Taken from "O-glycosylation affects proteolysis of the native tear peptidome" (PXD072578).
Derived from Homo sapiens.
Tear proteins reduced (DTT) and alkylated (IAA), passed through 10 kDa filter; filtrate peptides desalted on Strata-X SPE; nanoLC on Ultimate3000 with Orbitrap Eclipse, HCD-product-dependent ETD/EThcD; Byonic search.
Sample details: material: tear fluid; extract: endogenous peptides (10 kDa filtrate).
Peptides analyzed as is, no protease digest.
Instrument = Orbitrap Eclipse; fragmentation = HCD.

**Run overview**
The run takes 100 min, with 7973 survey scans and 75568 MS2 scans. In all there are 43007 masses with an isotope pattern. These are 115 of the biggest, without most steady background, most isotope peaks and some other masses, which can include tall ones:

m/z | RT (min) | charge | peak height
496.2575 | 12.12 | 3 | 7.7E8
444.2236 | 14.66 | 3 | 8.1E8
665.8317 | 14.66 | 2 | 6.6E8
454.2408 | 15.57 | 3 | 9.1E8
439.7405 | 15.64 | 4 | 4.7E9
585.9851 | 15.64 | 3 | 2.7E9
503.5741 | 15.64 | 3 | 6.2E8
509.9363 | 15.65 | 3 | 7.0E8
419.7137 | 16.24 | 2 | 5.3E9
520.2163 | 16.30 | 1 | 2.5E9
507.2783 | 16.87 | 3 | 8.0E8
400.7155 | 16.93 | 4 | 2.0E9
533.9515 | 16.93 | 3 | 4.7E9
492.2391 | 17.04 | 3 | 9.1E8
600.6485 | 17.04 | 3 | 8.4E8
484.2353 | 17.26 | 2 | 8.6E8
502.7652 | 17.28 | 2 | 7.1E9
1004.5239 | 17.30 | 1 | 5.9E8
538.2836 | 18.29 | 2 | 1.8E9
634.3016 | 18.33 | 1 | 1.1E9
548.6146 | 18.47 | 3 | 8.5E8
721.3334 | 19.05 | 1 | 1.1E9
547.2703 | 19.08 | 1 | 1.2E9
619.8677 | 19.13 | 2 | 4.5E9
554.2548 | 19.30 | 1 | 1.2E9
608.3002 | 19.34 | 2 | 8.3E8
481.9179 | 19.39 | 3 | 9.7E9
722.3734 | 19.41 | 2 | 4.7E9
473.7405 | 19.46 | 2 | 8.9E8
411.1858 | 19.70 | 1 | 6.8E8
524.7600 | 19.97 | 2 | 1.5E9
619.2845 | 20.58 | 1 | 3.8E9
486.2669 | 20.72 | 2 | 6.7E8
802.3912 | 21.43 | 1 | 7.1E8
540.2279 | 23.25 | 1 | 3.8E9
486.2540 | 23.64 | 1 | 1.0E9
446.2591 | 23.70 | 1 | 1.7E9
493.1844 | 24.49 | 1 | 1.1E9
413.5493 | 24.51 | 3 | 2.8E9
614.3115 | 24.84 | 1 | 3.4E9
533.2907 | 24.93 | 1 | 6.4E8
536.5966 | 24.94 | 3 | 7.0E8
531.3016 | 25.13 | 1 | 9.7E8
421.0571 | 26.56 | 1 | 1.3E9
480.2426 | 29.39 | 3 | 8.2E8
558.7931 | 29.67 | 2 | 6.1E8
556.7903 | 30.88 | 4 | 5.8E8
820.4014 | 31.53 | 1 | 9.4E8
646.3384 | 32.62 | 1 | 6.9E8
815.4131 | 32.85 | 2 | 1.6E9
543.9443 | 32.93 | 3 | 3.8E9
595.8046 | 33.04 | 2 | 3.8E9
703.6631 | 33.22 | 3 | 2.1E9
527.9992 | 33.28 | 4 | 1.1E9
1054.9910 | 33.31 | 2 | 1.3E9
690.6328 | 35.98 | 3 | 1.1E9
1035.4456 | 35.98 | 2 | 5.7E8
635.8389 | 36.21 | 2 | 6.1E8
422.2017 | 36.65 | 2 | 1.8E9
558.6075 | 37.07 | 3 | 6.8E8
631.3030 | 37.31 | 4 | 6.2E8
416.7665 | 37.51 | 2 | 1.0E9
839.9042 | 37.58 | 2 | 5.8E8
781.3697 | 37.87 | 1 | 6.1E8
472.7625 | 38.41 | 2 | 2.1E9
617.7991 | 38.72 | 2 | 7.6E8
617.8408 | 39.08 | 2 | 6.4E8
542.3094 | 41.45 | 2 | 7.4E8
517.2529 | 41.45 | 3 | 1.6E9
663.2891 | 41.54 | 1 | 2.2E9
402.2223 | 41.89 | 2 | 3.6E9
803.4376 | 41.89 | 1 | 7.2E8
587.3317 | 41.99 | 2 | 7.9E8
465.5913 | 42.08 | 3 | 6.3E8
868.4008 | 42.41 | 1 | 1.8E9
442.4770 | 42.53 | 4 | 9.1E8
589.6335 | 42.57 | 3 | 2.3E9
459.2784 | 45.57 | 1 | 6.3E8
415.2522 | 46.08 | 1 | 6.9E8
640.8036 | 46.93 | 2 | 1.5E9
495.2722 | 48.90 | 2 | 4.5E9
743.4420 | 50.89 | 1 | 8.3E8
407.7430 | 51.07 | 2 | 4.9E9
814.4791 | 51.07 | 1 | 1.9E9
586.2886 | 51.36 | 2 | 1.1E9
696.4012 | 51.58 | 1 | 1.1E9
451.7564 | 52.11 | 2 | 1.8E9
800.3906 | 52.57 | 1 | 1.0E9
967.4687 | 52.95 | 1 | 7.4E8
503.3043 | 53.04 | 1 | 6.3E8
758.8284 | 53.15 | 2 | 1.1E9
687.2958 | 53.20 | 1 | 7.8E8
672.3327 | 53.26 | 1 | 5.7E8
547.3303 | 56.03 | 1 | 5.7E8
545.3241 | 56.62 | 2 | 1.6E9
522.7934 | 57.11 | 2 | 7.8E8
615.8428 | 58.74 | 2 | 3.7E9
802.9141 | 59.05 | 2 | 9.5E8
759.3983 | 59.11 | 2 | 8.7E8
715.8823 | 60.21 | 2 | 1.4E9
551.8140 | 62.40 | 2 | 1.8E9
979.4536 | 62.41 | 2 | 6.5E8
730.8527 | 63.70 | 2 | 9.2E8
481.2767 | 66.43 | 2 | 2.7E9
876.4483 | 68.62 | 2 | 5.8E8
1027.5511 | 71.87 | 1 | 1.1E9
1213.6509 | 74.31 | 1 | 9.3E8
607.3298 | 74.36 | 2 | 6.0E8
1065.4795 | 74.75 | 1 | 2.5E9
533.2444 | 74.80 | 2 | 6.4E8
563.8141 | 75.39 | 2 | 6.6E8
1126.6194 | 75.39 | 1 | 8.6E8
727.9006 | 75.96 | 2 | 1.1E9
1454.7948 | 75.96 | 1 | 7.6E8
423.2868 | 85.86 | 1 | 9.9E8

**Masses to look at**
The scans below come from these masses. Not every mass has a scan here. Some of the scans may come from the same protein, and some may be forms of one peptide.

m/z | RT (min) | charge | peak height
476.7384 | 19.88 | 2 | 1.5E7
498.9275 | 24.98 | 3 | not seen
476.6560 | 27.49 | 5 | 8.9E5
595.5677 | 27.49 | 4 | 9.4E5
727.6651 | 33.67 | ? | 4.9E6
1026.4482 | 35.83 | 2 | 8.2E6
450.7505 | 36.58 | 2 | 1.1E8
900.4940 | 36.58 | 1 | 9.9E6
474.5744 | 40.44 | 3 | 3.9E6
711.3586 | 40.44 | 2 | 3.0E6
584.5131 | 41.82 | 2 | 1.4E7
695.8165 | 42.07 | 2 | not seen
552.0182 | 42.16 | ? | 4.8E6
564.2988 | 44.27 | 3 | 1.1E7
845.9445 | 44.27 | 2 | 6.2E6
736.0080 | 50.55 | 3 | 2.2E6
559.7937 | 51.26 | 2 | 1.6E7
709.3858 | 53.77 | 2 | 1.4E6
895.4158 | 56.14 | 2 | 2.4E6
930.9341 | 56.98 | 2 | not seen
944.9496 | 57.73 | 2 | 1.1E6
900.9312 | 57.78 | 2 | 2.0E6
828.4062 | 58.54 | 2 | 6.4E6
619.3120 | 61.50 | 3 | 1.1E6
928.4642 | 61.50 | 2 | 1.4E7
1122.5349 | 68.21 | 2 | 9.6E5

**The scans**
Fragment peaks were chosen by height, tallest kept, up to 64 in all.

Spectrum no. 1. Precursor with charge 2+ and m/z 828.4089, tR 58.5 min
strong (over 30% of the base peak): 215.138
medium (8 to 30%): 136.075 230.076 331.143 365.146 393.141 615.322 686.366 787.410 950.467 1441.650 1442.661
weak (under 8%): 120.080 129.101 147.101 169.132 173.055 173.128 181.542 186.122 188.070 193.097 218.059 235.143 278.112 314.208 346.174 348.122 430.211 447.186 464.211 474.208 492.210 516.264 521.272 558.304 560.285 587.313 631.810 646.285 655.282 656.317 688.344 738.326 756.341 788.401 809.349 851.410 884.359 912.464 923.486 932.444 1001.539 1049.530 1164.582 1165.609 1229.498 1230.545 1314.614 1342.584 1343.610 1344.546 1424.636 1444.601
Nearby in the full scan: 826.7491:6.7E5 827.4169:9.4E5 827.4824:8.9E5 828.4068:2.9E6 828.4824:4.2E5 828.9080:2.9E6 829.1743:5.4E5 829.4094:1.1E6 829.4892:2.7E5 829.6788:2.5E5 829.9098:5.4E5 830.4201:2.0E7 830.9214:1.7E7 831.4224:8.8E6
Peak labels: y2 (215.138) | y3 (314.208) | y10 (1001.539) | b2 (173.055) | b3 (230.076) | b4 (393.141) | b5 (492.210) | b6 (655.282) | b13 (1342.584) | b14 (1441.650) | b5-H2O (474.208) | b8-H2O (809.349) | b14-NH3 (1424.636) | a4 (365.146) | a5 (464.211) | a13 (1314.614) | internal GK (186.122) | internal C[Carbamidomethyl]G (218.059) | internal GGY (278.112) | internal C[Carbamidomethyl]GL (331.143) | internal C[Carbamidomethyl]GLV (430.211) | immonium Y (136.075) | b14 isotope (1442.661)
Sequences that fit: {"DGGYVYTAGKC[Carbamidomethyl]GLVPV": "90%"}
Protein: Lactotransferrin (LTF, P02788)

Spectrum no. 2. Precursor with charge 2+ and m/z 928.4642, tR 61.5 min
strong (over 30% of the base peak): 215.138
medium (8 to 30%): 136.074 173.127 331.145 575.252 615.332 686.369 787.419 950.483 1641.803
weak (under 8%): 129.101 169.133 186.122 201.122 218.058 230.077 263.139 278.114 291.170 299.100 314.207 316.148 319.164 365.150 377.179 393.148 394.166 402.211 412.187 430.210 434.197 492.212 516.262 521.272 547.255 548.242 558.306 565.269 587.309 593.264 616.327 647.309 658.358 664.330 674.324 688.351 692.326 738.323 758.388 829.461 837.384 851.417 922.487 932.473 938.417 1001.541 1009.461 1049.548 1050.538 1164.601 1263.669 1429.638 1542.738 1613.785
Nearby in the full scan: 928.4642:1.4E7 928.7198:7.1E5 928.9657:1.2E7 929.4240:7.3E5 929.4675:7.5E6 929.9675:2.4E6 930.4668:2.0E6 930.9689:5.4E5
Against scan 1, this peptide measures about 200.11 Da heavier. The peaks in common include scan 1's y2, y3 and y10. Moved by the same mass: scan 1's b4 to 593.264 (b6 here), b5 to 692.326 (b7 here).
Peak labels: y2 (215.138) | y3 (314.207) | y8 (829.461) | y10 (1001.541) | y11 (1164.601) | y12 (1263.669) | b2 (201.122) | b3 (316.148) | b6 (593.264) | b7 (692.326) | b14 (1429.638) | b15 (1542.738) | b16 (1641.803) | b5-H2O (412.187) | b6-H2O (575.252) | b7-H2O (674.324) | b8-H2O (837.384) | b9-H2O (938.417) | b10-H2O (1009.461) | a2 (173.127) | a7 (664.330) | a16 (1613.785) | internal GK (186.122) | internal C[Carbamidomethyl]G (218.058) | internal DGG (230.077) | internal YV (263.139) | internal GGY (278.114) | internal C[Carbamidomethyl]GL (331.145) | internal GGYV (377.179) | internal C[Carbamidomethyl]GLV (430.210) | immonium Y (136.074)
Sequences that fit: {"SLDGGYVYTAGKC[Carbamidomethyl]GLVPV": "99%"}
Protein: Lactotransferrin (LTF, P02788)

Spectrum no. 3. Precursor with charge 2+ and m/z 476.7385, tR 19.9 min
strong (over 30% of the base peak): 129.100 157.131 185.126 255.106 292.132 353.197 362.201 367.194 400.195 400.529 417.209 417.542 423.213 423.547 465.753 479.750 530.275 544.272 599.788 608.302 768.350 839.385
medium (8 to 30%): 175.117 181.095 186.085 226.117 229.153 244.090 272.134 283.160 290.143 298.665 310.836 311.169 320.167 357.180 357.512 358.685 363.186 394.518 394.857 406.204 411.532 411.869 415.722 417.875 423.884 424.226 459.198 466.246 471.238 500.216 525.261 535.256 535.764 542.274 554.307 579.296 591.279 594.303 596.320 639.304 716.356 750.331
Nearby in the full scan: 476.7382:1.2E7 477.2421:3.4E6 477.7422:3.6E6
Peak labels: y3 (362.201) | y4 (525.261) | y5 (639.304) | y6 (768.350) | y7 (839.385) | b2 (185.126) | b5 (591.279) | y6-H2O (750.331) | a2 (157.131)
Sequences that fit: {"LAENYKSQ": "95%"}
Protein: Lactotransferrin (LTF, P02788)

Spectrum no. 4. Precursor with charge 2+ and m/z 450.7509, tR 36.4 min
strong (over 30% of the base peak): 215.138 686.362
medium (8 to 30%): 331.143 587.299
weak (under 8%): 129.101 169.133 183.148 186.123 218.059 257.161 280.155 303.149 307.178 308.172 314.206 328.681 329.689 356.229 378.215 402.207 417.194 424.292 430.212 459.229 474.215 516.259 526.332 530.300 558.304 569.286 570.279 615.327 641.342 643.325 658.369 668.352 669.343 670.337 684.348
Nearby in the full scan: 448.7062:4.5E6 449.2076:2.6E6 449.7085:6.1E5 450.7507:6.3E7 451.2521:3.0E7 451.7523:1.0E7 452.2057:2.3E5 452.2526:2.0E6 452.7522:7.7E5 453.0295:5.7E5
Compared with scan 2, the neutral mass is about 955.43 Da lighter. Recurring here: scan 2's y2 and y3. Moved by the same mass: scan 2's b14 to 474.215 (b5 here), b15 to 587.299 (b6 here), b16 to 686.362 (b7 here).
Peak labels: y2 (215.138) | y3 (314.206) | b3 (257.161) | b4 (417.194) | b5 (474.215) | b6 (587.299) | b7 (686.362) | y7-NH3²⁺ (378.215) | b6-H2O (569.286) | b6-NH3 (570.279) | b7-H2O (668.352) | b7-NH3 (669.343) | a7 (658.369) | internal GK (186.123) | internal C[Carbamidomethyl]G (218.059) | internal C[Carbamidomethyl]GL (331.143) | internal C[Carbamidomethyl]GLV (430.212)
Sequences that fit: {"AGKC[Carbamidomethyl]GLVPV": "99%"}
Protein: Lactotransferrin (LTF, P02788) (or a close relative)

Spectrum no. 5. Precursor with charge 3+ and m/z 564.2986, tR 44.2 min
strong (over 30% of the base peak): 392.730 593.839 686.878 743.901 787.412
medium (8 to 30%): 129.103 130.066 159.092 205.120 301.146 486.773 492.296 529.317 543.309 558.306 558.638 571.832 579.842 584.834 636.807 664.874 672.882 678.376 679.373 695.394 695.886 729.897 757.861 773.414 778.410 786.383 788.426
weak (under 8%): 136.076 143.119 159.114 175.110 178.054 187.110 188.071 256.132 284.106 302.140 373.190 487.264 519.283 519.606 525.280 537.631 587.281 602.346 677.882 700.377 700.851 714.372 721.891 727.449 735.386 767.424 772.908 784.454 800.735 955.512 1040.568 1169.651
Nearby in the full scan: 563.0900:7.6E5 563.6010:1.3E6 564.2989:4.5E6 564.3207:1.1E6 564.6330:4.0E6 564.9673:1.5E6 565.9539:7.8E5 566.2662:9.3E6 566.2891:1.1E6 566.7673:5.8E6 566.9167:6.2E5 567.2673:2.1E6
Peak labels: y2 (205.120) | b7 (784.454) | b7²⁺ (392.730) | b9²⁺ (486.773) | b10²⁺ (543.309) | b11²⁺ (593.839) | b12²⁺ (686.878) | b13²⁺ (743.901) | b14²⁺ (787.412) | y2-H2O (187.110) | y3-NH3 (302.140) | b7-NH3 (767.424) | b9-NH3 (955.512) | b11-NH3 (1169.651) | b11-H2O²⁺ (584.834) | b12-H2O²⁺ (677.882) | b13-NH3²⁺ (735.386) | b14-H2O²⁺ (778.410) | a2 (143.119) | precursor-H2O³⁺ (558.306) | precursor-NH3³⁺ (558.638) | immonium W (159.092)
Sequences that fit: {"AVVRRSDTSLTWNSV": "99%"}
Protein: Lactotransferrin (LTF, P02788)

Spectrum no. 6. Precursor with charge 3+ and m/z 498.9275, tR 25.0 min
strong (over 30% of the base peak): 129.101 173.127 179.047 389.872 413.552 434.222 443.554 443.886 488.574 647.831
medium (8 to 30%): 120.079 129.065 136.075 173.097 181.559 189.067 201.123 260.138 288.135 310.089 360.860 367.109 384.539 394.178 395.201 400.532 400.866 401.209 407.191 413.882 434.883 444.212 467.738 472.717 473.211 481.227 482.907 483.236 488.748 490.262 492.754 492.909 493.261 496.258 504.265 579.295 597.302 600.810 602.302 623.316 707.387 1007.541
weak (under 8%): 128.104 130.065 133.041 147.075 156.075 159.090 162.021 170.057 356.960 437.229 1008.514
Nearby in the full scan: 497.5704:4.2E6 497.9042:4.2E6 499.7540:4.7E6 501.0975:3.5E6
Peak labels: y1 (179.047) | y3 (394.178) | y5 (579.295) | y6 (707.387) | y9 (1007.541) | y9²⁺ (504.265) | y10²⁺ (597.302) | y11²⁺ (647.831) | b2 (201.123) | b5 (602.302) | a2 (173.127) | precursor-NH3³⁺ (493.261) | immonium W (159.090)
Sequences that fit: {"SLTWNSVKGKKSC[Carbamidomethyl]": "99%"}
Protein: Lactotransferrin (LTF, P02788)

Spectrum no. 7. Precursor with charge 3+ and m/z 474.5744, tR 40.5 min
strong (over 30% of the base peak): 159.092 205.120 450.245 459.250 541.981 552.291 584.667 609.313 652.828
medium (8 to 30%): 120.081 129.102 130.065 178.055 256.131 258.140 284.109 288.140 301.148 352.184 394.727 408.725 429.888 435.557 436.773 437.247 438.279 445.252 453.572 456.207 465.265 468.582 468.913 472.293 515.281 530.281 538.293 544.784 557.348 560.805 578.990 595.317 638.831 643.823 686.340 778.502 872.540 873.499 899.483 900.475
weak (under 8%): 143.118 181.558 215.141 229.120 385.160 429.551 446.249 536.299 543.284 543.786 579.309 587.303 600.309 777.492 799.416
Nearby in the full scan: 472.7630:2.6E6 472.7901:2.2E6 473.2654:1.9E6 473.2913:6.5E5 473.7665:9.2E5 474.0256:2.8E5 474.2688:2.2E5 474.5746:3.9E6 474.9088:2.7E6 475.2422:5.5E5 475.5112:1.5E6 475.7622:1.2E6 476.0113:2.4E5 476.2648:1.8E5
Relative to scan 5, the neutral mass is about 269.17 Da lighter. The peaks in common include scan 5's y2. Shifted by that mass, divided by the ion's charge: scan 5's b7 to 515.281 (b4 here), b7²⁺ to 258.140 (b4²⁺ here), b9²⁺ to 352.184 (b6²⁺ here), b10²⁺ to 408.725 (b7²⁺ here), b11²⁺ to 459.250 (b8²⁺ here).
Peak labels: y2 (205.120) | b4 (515.281) | b4²⁺ (258.140) | b6²⁺ (352.184) | b7²⁺ (408.725) | b8²⁺ (459.250) | b9²⁺ (552.291) | b10²⁺ (609.313) | b11²⁺ (652.828) | b7-NH3 (799.416) | b8-H2O (899.483) | b8-NH3 (900.475) | b8-H2O²⁺ (450.245) | b9-H2O²⁺ (543.284) | b10-H2O²⁺ (600.309) | b11-H2O²⁺ (643.823) | precursor-H2O³⁺ (468.582) | precursor-NH3³⁺ (468.913) | internal LT (215.141) | internal TW (288.140) | immonium W (159.092) | b9-H2O²⁺ isotope (543.786)
Sequences that fit: {"RRSDTSLTWNSV": "99%"}
Protein: Lactotransferrin (LTF, P02788)

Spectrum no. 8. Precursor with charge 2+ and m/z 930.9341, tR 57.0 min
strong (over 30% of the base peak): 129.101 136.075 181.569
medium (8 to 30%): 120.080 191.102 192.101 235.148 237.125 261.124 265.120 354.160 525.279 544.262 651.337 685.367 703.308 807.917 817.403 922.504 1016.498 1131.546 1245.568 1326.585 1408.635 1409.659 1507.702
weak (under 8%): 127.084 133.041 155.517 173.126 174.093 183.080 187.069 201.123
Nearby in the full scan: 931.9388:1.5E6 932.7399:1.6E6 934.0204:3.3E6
Peak labels: y2 (191.102) | y3 (354.160) | b10 (1016.498) | b11 (1131.546) | b13 (1245.568) | b14 (1408.635) | b15 (1507.702) | internal SL-CO (173.126) | internal GE (187.069) | internal SL (201.123) | immonium Y (136.075)
Sequences that fit: {"LKGEADAMSLDGGYVYTA": "90%"}
Protein: Lactotransferrin (LTF, P02788)

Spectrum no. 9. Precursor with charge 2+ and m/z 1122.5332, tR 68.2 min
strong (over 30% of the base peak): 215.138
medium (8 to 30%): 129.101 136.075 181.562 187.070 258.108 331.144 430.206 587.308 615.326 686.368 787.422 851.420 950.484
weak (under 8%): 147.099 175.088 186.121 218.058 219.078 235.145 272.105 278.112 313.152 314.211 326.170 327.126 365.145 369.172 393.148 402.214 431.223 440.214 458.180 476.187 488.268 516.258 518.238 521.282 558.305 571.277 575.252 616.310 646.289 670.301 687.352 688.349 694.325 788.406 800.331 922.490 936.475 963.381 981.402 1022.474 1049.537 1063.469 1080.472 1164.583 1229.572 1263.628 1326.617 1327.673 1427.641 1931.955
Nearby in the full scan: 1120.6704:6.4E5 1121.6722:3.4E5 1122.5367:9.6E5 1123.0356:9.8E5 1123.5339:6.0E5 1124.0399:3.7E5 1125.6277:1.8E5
Relative to scan 2, this peptide measures about 388.14 Da heavier. Shared peaks include that scan's y2 and y3. Shifted by that mass: that scan's b6 to 981.402 (b10 here), b7 to 1080.472 (b11 here).
Peak labels: y2 (215.138) | y3 (314.211) | b2 (187.070) | b3 (258.108) | b5 (476.187) | b10 (981.402) | b11 (1080.472) | b9-H2O (800.331) | b10-H2O (963.381) | internal C[Carbamidomethyl]GL (331.144) | immonium Y (136.075)
Sequences that fit: {"ADAMSLDGGYVYTAGKC[Carbamidomethyl]GLVPV": "90%"}
Protein: Lactotransferrin (LTF, P02788)

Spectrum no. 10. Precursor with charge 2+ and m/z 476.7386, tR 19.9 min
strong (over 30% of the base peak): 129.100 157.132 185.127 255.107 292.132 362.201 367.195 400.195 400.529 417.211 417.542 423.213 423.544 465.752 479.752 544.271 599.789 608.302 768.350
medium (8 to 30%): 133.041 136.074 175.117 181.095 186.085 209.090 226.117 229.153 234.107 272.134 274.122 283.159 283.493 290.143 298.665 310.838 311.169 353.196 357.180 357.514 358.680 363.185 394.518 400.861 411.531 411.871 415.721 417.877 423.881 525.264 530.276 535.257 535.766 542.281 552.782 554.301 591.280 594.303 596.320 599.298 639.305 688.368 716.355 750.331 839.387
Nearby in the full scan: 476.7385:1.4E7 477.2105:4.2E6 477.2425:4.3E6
The same precursor as scan 3 and at about the same time. Shared peaks include that scan's b2, b5, y3, y4, y5, y6 and y7.
Peak labels: y2 (234.107) | y3 (362.201) | y4 (525.264) | y5 (639.305) | y6 (768.350) | y7 (839.387) | b2 (185.127) | b5 (591.280) | y6-H2O (750.331) | a2 (157.132) | immonium Y (136.074)
Sequences that fit: {"LAENYKSQ": "98%"}
Protein: Lactotransferrin (LTF, P02788)

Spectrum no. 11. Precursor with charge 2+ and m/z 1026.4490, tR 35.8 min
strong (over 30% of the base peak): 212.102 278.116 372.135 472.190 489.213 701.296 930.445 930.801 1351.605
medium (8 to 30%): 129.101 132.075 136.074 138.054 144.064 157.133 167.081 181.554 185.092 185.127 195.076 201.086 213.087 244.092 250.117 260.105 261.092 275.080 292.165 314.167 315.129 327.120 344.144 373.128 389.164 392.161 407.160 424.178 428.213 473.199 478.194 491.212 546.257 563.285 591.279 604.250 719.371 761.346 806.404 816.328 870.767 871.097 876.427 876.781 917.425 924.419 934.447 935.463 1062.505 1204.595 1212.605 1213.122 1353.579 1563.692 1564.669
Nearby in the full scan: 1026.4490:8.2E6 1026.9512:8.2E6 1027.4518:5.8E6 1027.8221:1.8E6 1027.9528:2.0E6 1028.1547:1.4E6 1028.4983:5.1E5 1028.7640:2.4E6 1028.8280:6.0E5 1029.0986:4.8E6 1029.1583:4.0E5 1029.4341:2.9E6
Peak labels: y2 (278.116) | y3 (392.161) | y4 (489.213) | y5 (604.250) | y6 (701.296) | y7 (816.328) | b2 (185.127) | b3 (314.167) | b4 (428.213) | b5 (591.279) | b6 (719.371) | b7 (806.404) | b8 (934.447) | b9 (1062.505) | b12 (1351.605) | b14 (1563.692) | y2-H2O (260.105) | y4-NH3 (472.190) | b8-NH3 (917.425) | a2 (157.133) | a5 (563.285) | internal DP-CO (185.092) | internal AE (201.086) | internal PN (212.102) | internal DP (213.087) | internal EN (244.092) | internal NC[Carbamidomethyl] (275.080) | internal YK (292.165) | internal AEN (315.129) | internal PNC[Carbamidomethyl] (372.135) | internal AENY (478.194) | immonium Y (136.074)
Sequences that fit: {"LAENYKSQQSSDPDPNC[Carbamidomethyl]V": "99%"}
Protein: Lactotransferrin (LTF, P02788)

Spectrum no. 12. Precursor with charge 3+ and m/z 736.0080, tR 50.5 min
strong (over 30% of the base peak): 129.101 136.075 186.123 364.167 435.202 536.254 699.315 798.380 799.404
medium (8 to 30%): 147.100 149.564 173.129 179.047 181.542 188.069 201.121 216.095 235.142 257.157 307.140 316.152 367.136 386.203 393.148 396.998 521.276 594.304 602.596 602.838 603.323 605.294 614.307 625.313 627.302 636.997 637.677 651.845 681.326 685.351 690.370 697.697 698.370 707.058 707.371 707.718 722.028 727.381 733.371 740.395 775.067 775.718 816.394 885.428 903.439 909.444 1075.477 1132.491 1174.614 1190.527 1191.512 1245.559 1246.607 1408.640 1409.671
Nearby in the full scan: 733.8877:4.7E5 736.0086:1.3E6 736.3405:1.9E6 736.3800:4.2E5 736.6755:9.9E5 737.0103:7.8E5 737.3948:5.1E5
Relative to scan 8, the neutral mass is about 345.15 Da heavier. The peaks in common include that scan's b13 and b14. Moved by the same mass: that scan's y2 to 536.254 (y5 here), y3 to 699.315 (y6 here).
Peak labels: y1 (179.047) | y2 (307.140) | y3 (364.167) | y4 (435.202) | y5 (536.254) | y6 (699.315) | y7 (798.380) | y10 (1075.477) | y11 (1190.527) | b6 (614.307) | b7 (685.351) | b8 (816.394) | b9 (903.439) | b13 (1245.559) | b14 (1408.640) | b9-H2O (885.428) | internal SL-CO (173.129) | internal KG (186.123) | internal SL (201.121) | internal SLD (316.152) | internal KGEA (386.203) | immonium Y (136.075)
Sequences that fit: {"LKGEADAMSLDGGYVYTAGKC[Carbamidomethyl]": "99%"}
Protein: Lactotransferrin (LTF, P02788)

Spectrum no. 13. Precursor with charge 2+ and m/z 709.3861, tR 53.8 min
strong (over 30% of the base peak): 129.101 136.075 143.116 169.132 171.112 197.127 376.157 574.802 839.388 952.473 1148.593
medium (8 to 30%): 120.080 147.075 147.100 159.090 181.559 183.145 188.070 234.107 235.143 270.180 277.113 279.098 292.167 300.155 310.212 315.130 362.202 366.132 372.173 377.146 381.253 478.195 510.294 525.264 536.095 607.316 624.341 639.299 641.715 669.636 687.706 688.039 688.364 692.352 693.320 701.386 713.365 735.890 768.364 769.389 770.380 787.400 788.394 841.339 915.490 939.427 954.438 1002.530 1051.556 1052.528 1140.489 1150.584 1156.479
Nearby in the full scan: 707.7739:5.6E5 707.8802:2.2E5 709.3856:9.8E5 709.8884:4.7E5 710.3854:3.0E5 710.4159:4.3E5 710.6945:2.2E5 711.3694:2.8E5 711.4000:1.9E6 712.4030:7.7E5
Compared with scan 10, the neutral mass is about 465.30 Da heavier. The peaks in common include scan 10's y2, y3, y4, y5, y6 and y7.
Peak labels: y1 (147.075) | y2 (234.107) | y3 (362.202) | y4 (525.264) | y5 (639.299) | y6 (768.364) | y7 (839.388) | y8 (952.473) | y9 (1051.556) | y10 (1148.593) | y10²⁺ (574.802) | y11²⁺ (624.341) | b2 (171.112) | b3 (270.180) | a2 (143.116) | internal VP-CO (169.132) | internal VP (197.127) | internal YK (292.167) | internal LVP (310.212) | internal AEN (315.130) | internal AENY (478.195) | internal PVLAE (510.294) | immonium Y (136.075)
Sequences that fit: {"GLVPVLAENYKSQ": "99%"}
Protein: Lactotransferrin (LTF, P02788)

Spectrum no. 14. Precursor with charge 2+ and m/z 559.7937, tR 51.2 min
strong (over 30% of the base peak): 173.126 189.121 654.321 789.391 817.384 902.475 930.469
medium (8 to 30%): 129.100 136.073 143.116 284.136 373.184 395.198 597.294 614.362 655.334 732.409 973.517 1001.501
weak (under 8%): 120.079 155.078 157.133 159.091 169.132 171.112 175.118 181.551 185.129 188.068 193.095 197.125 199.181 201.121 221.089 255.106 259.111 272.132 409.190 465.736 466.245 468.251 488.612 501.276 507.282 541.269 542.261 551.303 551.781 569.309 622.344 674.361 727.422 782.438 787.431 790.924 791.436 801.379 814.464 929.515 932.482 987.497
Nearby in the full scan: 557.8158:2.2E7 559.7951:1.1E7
Peak labels: y2 (189.121) | b2 (272.132) | b4 (468.251) | b5 (597.294) | b6 (654.321) | b7 (817.384) | b7²⁺ (409.190) | b8 (930.469) | b8²⁺ (465.736) | b9 (1001.501) | y2-H2O (171.112) | b2-NH3 (255.106) | internal LA-CO (157.133) | internal PV-CO (169.132) | internal LA (185.129) | internal GY-CO (193.095) | internal PV (197.125) | internal GY (221.089) | immonium Y (136.073)
Sequences that fit: {"DRPVEGYLAV": "98%"}
Protein: Lactotransferrin (LTF, P02788)

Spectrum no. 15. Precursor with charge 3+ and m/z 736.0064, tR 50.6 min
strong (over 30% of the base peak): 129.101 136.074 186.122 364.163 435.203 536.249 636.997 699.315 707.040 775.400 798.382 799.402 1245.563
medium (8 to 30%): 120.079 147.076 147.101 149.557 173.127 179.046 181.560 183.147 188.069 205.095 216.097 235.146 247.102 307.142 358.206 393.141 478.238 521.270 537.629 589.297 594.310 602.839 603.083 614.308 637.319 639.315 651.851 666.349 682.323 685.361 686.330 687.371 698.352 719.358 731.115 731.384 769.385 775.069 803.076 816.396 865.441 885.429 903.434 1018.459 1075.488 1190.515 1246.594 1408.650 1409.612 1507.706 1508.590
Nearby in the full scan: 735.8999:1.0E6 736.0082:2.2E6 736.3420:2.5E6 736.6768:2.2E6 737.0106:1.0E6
Same precursor as scan 12 and at about the same time. The peaks in common include scan 12's y2, y3, y4, y5, y6, y7, y10 and y11.
Peak labels: y1 (179.046) | y2 (307.142) | y3 (364.163) | y4 (435.203) | y5 (536.249) | y6 (699.315) | y7 (798.382) | y9 (1018.459) | y10 (1075.488) | y11 (1190.515) | b6 (614.308) | b7 (685.361) | b8 (816.396) | b9 (903.434) | b13 (1245.563) | b14 (1408.650) | b15 (1507.706) | b9-H2O (885.429) | internal KG (186.122) | internal TAGK (358.206) | internal DGGY (393.141) | immonium Y (136.074)
Sequences that fit: {"LKGEADAMSLDGGYVYTAGKC[Carbamidomethyl]": "99%"}
Protein: Lactotransferrin (LTF, P02788)

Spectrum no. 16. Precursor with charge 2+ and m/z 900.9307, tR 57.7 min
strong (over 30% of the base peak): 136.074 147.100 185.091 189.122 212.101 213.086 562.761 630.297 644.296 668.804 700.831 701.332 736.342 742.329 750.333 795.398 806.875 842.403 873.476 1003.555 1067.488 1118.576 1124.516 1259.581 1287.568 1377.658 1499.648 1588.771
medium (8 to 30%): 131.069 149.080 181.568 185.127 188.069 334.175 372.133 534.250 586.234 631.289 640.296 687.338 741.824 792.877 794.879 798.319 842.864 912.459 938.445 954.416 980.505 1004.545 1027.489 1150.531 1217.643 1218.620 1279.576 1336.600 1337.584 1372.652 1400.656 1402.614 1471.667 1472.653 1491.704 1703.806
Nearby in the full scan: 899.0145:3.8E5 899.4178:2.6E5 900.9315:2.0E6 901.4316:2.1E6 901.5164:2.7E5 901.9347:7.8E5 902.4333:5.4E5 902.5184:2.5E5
Against scan 14, the neutral mass is about 682.27 Da heavier. Recurring here: that scan's y2. Moved by the same mass: that scan's b2 to 954.416 (b8 here), b4 to 1150.531 (b10 here), b5 to 1279.576 (b11 here), b6 to 1336.600 (b12 here), b7 to 1499.648 (b13 here).
Peak labels: y2 (189.122) | y9 (1003.555) | y10 (1118.576) | y11 (1217.643) | y12 (1377.658) | y13 (1491.704) | y14 (1588.771) | y14²⁺ (794.879) | y15 (1703.806) | b2 (213.086) | b7 (798.319) | b8 (954.416) | b10 (1150.531) | b11 (1279.576) | b11²⁺ (640.296) | b12 (1336.600) | b12²⁺ (668.804) | b13 (1499.648) | b13²⁺ (750.333) | b14²⁺ (806.875) | b15²⁺ (842.403) | b11-H2O²⁺ (631.289) | b13-NH3²⁺ (741.824) | a2 (185.091) | a13 (1471.667) | internal LA (185.127) | internal PN (212.101) | internal GYL (334.175) | internal PNC[Carbamidomethyl] (372.133) | internal PNC[Carbamidomethyl]VDR (742.329) | immonium Y (136.074)
Sequences that fit: {"PDPNC[Carbamidomethyl]VDRPVEGYLAV": "99%"}
Protein: Lactotransferrin (LTF, P02788)

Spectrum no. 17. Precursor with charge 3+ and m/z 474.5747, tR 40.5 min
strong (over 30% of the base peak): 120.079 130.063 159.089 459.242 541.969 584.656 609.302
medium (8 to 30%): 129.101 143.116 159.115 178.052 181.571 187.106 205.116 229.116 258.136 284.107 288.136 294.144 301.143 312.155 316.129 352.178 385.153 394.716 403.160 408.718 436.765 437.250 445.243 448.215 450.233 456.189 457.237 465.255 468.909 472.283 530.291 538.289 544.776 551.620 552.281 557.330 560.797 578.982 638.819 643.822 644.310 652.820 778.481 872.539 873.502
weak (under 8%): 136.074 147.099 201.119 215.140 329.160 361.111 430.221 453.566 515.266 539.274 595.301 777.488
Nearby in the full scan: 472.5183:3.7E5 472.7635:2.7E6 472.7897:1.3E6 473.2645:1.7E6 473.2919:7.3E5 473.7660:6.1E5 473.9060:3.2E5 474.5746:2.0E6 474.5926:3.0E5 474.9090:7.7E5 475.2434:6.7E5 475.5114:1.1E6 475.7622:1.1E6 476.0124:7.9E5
The same precursor as scan 7 and at about the same time. Shared peaks include that scan's b4²⁺, b6²⁺, b7²⁺, b8²⁺, b9²⁺, b10²⁺, b11²⁺ and y2.
Peak labels: y2 (205.116) | b4 (515.266) | b4²⁺ (258.136) | b6²⁺ (352.178) | b7²⁺ (408.718) | b8²⁺ (459.242) | b9²⁺ (552.281) | b10²⁺ (609.302) | b11²⁺ (652.820) | y2-H2O (187.106) | b8-H2O²⁺ (450.233) | b11-H2O²⁺ (643.822) | b11-NH3²⁺ (644.310) | immonium W (159.089)
Sequences that fit: {"RRSDTSLTWNSV": "99%"}
Protein: Lactotransferrin (LTF, P02788)

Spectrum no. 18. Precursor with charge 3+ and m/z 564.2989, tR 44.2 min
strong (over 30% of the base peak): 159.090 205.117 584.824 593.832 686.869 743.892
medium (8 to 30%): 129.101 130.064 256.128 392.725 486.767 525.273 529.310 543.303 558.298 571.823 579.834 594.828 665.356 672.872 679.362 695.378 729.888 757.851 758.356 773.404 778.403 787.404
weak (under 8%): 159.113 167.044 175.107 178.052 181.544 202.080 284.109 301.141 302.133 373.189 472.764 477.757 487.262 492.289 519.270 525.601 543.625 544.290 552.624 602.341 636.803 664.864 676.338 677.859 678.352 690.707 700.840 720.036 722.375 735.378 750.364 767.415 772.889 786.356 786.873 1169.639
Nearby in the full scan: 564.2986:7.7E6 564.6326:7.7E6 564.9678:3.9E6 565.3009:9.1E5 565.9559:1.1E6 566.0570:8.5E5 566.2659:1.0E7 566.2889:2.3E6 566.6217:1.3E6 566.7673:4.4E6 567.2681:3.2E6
The same precursor as scan 5 and at about the same time. Shared peaks include that scan's b7²⁺, b9²⁺, b10²⁺, b11²⁺, b12²⁺, b13²⁺, b14²⁺ and y2.
Peak labels: y2 (205.117) | b7²⁺ (392.725) | b9²⁺ (486.767) | b10²⁺ (543.303) | b11²⁺ (593.832) | b12²⁺ (686.869) | b13²⁺ (743.892) | b14²⁺ (787.404) | y3-NH3 (302.133) | b7-NH3 (767.415) | b9-H2O²⁺ (477.757) | b11-NH3 (1169.639) | b11-H2O²⁺ (584.824) | b12-H2O²⁺ (677.859) | b12-NH3²⁺ (678.352) | b13-NH3²⁺ (735.378) | b14-H2O²⁺ (778.403) | precursor-H2O³⁺ (558.298) | internal NS (202.080) | immonium W (159.090)
Sequences that fit: {"AVVRRSDTSLTWNSV": "99%"}
Protein: Lactotransferrin (LTF, P02788)

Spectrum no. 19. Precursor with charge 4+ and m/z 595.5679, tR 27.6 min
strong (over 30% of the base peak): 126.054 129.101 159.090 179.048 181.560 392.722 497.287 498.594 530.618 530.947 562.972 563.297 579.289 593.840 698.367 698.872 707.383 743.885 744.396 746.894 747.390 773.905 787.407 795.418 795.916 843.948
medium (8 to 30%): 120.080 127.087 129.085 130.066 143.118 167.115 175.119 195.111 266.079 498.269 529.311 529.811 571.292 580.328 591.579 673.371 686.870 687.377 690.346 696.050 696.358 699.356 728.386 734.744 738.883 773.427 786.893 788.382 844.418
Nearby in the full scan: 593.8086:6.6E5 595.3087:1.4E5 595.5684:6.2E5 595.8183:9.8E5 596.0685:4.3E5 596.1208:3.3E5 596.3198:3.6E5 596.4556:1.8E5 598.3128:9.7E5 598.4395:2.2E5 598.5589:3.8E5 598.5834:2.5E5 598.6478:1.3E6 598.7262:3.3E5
Relative to scan 18, this peptide measures about 688.37 Da heavier. Shared peaks include scan 18's b7²⁺, b11²⁺, b12²⁺, b13²⁺ and b14²⁺.
Peak labels: y1 (179.048) | y2 (266.079) | y5 (579.289) | y6 (707.383) | b7²⁺ (392.722) | b11²⁺ (593.840) | b12²⁺ (686.870) | b13²⁺ (743.885) | b14²⁺ (787.407) | y13-H2O²⁺ (738.883) | a2 (143.118) | immonium W (159.090) | b12²⁺ isotope (687.377)
Sequences that fit: {"AVVRRSDTSLTWNSVKGKKSC[Carbamidomethyl]": "90%"}
Protein: Lactotransferrin (LTF, P02788)

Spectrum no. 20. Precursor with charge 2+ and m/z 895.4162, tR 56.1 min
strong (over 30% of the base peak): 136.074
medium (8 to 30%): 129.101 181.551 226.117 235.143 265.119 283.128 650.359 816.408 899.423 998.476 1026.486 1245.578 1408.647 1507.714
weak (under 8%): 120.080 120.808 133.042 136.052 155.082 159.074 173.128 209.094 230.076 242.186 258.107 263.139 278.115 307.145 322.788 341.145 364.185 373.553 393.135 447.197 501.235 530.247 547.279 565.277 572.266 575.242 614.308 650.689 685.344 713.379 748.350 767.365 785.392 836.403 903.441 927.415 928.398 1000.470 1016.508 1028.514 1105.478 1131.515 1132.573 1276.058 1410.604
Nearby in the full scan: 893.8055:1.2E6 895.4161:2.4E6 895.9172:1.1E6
Relative to scan 8, the neutral mass is about 71.04 Da lighter. The peaks in common include that scan's b10, b13, b14 and b15. Moved by the same mass: that scan's y3 to 283.128 (y2 here).
Peak labels: y2 (283.128) | y10 (1105.478) | b2 (242.186) | b6 (614.308) | b7 (685.344) | b8 (816.408) | b9 (903.441) | b10 (1016.508) | b11 (1131.515) | b13 (1245.578) | b14 (1408.647) | b15 (1507.714) | y2-H2O (265.119) | y3-H2O (364.185) | internal DGG (230.076) | internal YV-CO (235.143) | internal GEA (258.107) | internal YV (263.139) | internal GGY (278.115) | immonium Y (136.074)
Sequences that fit: {"LKGEADAMSLDGGYVYT": "99%"}
Protein: Lactotransferrin (LTF, P02788)

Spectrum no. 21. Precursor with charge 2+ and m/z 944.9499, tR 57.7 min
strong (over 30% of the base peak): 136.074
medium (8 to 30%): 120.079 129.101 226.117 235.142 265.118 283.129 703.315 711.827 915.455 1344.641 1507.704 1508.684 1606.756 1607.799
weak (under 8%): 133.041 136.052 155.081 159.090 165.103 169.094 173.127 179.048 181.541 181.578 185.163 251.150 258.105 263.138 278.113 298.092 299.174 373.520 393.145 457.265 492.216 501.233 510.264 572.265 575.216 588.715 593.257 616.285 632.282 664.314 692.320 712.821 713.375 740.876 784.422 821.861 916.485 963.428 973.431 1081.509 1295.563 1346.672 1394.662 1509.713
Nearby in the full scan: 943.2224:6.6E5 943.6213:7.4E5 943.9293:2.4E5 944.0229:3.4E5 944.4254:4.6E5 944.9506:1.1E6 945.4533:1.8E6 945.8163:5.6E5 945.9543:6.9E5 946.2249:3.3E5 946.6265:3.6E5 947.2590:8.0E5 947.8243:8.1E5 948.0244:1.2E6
Relative to scan 20, this peptide measures about 99.07 Da heavier. The peaks in common include that scan's y2. Shifted by that mass: that scan's b6 to 713.375 (b7 here), b7 to 784.422 (b8 here), b8 to 915.455 (b9 here), b13 to 1344.641 (b14 here), b14 to 1507.704 (b15 here).
Peak labels: y2 (283.129) | b7 (713.375) | b8 (784.422) | b9 (915.455) | b14 (1344.641) | b15 (1507.704) | b16 (1606.756) | y2-H2O (265.118) | b14-NH3²⁺ (664.314) | a2 (185.163) | internal YV-CO (235.142) | internal GEA (258.105) | internal YV (263.138) | internal GGY (278.113) | immonium Y (136.074)
Sequences that fit: {"VLKGEADAMSLDGGYVYT": "90%"}
Protein: Lactotransferrin (LTF, P02788)

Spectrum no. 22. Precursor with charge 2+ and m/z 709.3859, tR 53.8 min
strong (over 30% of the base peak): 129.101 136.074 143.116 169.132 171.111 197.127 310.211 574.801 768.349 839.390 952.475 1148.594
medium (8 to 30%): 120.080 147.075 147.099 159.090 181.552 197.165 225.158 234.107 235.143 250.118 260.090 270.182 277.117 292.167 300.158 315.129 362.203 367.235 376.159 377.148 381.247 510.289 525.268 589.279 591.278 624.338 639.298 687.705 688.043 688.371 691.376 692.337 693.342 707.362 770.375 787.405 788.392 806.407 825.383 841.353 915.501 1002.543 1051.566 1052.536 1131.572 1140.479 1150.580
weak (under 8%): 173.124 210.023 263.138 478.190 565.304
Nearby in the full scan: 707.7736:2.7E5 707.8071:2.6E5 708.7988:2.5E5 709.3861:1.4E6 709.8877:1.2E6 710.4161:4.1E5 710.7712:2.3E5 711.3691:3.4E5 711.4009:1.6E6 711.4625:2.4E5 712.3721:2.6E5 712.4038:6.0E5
Same precursor as scan 13 and at about the same time. The peaks in common include that scan's y4, y5, y6, y7, y8, y10, y10²⁺ and y11²⁺.
Peak labels: y1 (147.075) | y2 (234.107) | y3 (362.203) | y4 (525.268) | y5 (639.298) | y6 (768.349) | y7 (839.390) | y8 (952.475) | y10 (1148.594) | y10²⁺ (574.801) | y11²⁺ (624.338) | b2 (171.111) | b3 (270.182) | b4 (367.235) | y6-NH3²⁺ (376.159) | y10-NH3 (1131.572) | a2 (143.116) | internal VP-CO (169.132) | internal VP (197.127) | internal YK (292.167) | internal LVP (310.211) | internal AEN (315.129) | internal PVLA (381.247) | internal AENY (478.190) | internal PVLAE (510.289) | immonium Y (136.074)
Sequences that fit: {"GLVPVLAENYKSQ": "99%"}
Protein: Lactotransferrin (LTF, P02788)

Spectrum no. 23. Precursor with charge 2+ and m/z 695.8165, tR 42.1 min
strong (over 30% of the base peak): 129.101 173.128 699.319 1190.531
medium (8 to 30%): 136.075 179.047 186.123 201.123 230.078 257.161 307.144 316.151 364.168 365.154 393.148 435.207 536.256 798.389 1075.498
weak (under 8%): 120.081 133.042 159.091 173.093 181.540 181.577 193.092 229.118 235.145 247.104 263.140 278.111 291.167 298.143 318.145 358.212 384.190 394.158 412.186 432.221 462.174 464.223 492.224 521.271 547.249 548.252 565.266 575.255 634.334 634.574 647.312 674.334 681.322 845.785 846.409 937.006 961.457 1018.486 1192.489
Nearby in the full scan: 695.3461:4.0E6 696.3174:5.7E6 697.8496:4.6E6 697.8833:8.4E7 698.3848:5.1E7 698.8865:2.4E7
Against scan 2, the neutral mass is about 465.30 Da lighter. Shared peaks include that scan's b2 and b3. Shifted by that mass: scan 2's y8 to 364.168 (y3 here), y10 to 536.256 (y5 here), y11 to 699.319 (y6 here), y12 to 798.389 (y7 here).
Peak labels: y1 (179.047) | y2 (307.144) | y3 (364.168) | y4 (435.207) | y5 (536.256) | y6 (699.319) | y7 (798.389) | y8 (961.457) | y9 (1018.486) | y10 (1075.498) | y11 (1190.531) | b2 (201.123) | b3 (316.151) | y6-H2O (681.322) | b3-H2O (298.143) | b5-H2O (412.186) | b6-H2O (575.255) | b7-H2O (674.334) | a2 (173.128) | internal TA (173.093) | internal DGG (230.078) | internal YV-CO (235.145) | internal AGK (257.161) | internal YV (263.140) | internal TAGK (358.212) | immonium Y (136.075)
Sequences that fit: {"SLDGGYVYTAGKC[Carbamidomethyl]": "99%"}
Protein: Lactotransferrin (LTF, P02788)

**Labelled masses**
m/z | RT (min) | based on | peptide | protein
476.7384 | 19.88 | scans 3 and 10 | LAENYKSQ | LTF
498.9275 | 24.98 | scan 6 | SLTWNSVKGKKSC[Carbamidomethyl] | LTF
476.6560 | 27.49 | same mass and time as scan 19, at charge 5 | AVVRRSDTSLTWNSVKGKKSC[Carbamidomethyl] | LTF
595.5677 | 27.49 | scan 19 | AVVRRSDTSLTWNSVKGKKSC[Carbamidomethyl] | LTF
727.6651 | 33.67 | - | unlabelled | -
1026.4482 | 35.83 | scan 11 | LAENYKSQQSSDPDPNC[Carbamidomethyl]V | LTF
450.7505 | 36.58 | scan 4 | AGKC[Carbamidomethyl]GLVPV | LTF (or a close relative)
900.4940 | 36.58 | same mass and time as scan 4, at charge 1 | AGKC[Carbamidomethyl]GLVPV | LTF (or a close relative)
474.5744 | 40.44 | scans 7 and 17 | RRSDTSLTWNSV | LTF
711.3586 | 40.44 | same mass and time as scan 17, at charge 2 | RRSDTSLTWNSV | LTF
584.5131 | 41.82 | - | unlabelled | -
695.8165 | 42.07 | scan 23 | SLDGGYVYTAGKC[Carbamidomethyl] | LTF
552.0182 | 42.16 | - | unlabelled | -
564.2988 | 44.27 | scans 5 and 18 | AVVRRSDTSLTWNSV | LTF
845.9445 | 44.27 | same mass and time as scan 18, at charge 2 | AVVRRSDTSLTWNSV | LTF
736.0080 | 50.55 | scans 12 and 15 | LKGEADAMSLDGGYVYTAGKC[Carbamidomethyl] | LTF
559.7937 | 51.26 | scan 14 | DRPVEGYLAV | LTF
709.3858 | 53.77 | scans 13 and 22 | GLVPVLAENYKSQ | LTF
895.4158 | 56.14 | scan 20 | LKGEADAMSLDGGYVYT | LTF
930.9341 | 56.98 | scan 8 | LKGEADAMSLDGGYVYTA | LTF
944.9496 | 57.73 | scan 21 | VLKGEADAMSLDGGYVYT | LTF
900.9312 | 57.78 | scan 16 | PDPNC[Carbamidomethyl]VDRPVEGYLAV | LTF
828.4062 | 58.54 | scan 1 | DGGYVYTAGKC[Carbamidomethyl]GLVPV | LTF
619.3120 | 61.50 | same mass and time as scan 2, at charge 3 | SLDGGYVYTAGKC[Carbamidomethyl]GLVPV | LTF
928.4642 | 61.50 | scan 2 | SLDGGYVYTAGKC[Carbamidomethyl]GLVPV | LTF
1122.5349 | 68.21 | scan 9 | ADAMSLDGGYVYTAGKC[Carbamidomethyl]GLVPV | LTF

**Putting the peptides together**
- Scans 1, 2, 3, 4, 5, 6, 7, 8, 9, 10, 11, 12, 13, 14, 15, 16, 17, 18, 19, 20, 21, 22 and 23: 18 peptides of Lactotransferrin (LTF, P02788). These scans cover residues 403-478 of its 710 residues. 1 of the peptides could also come from a close relative.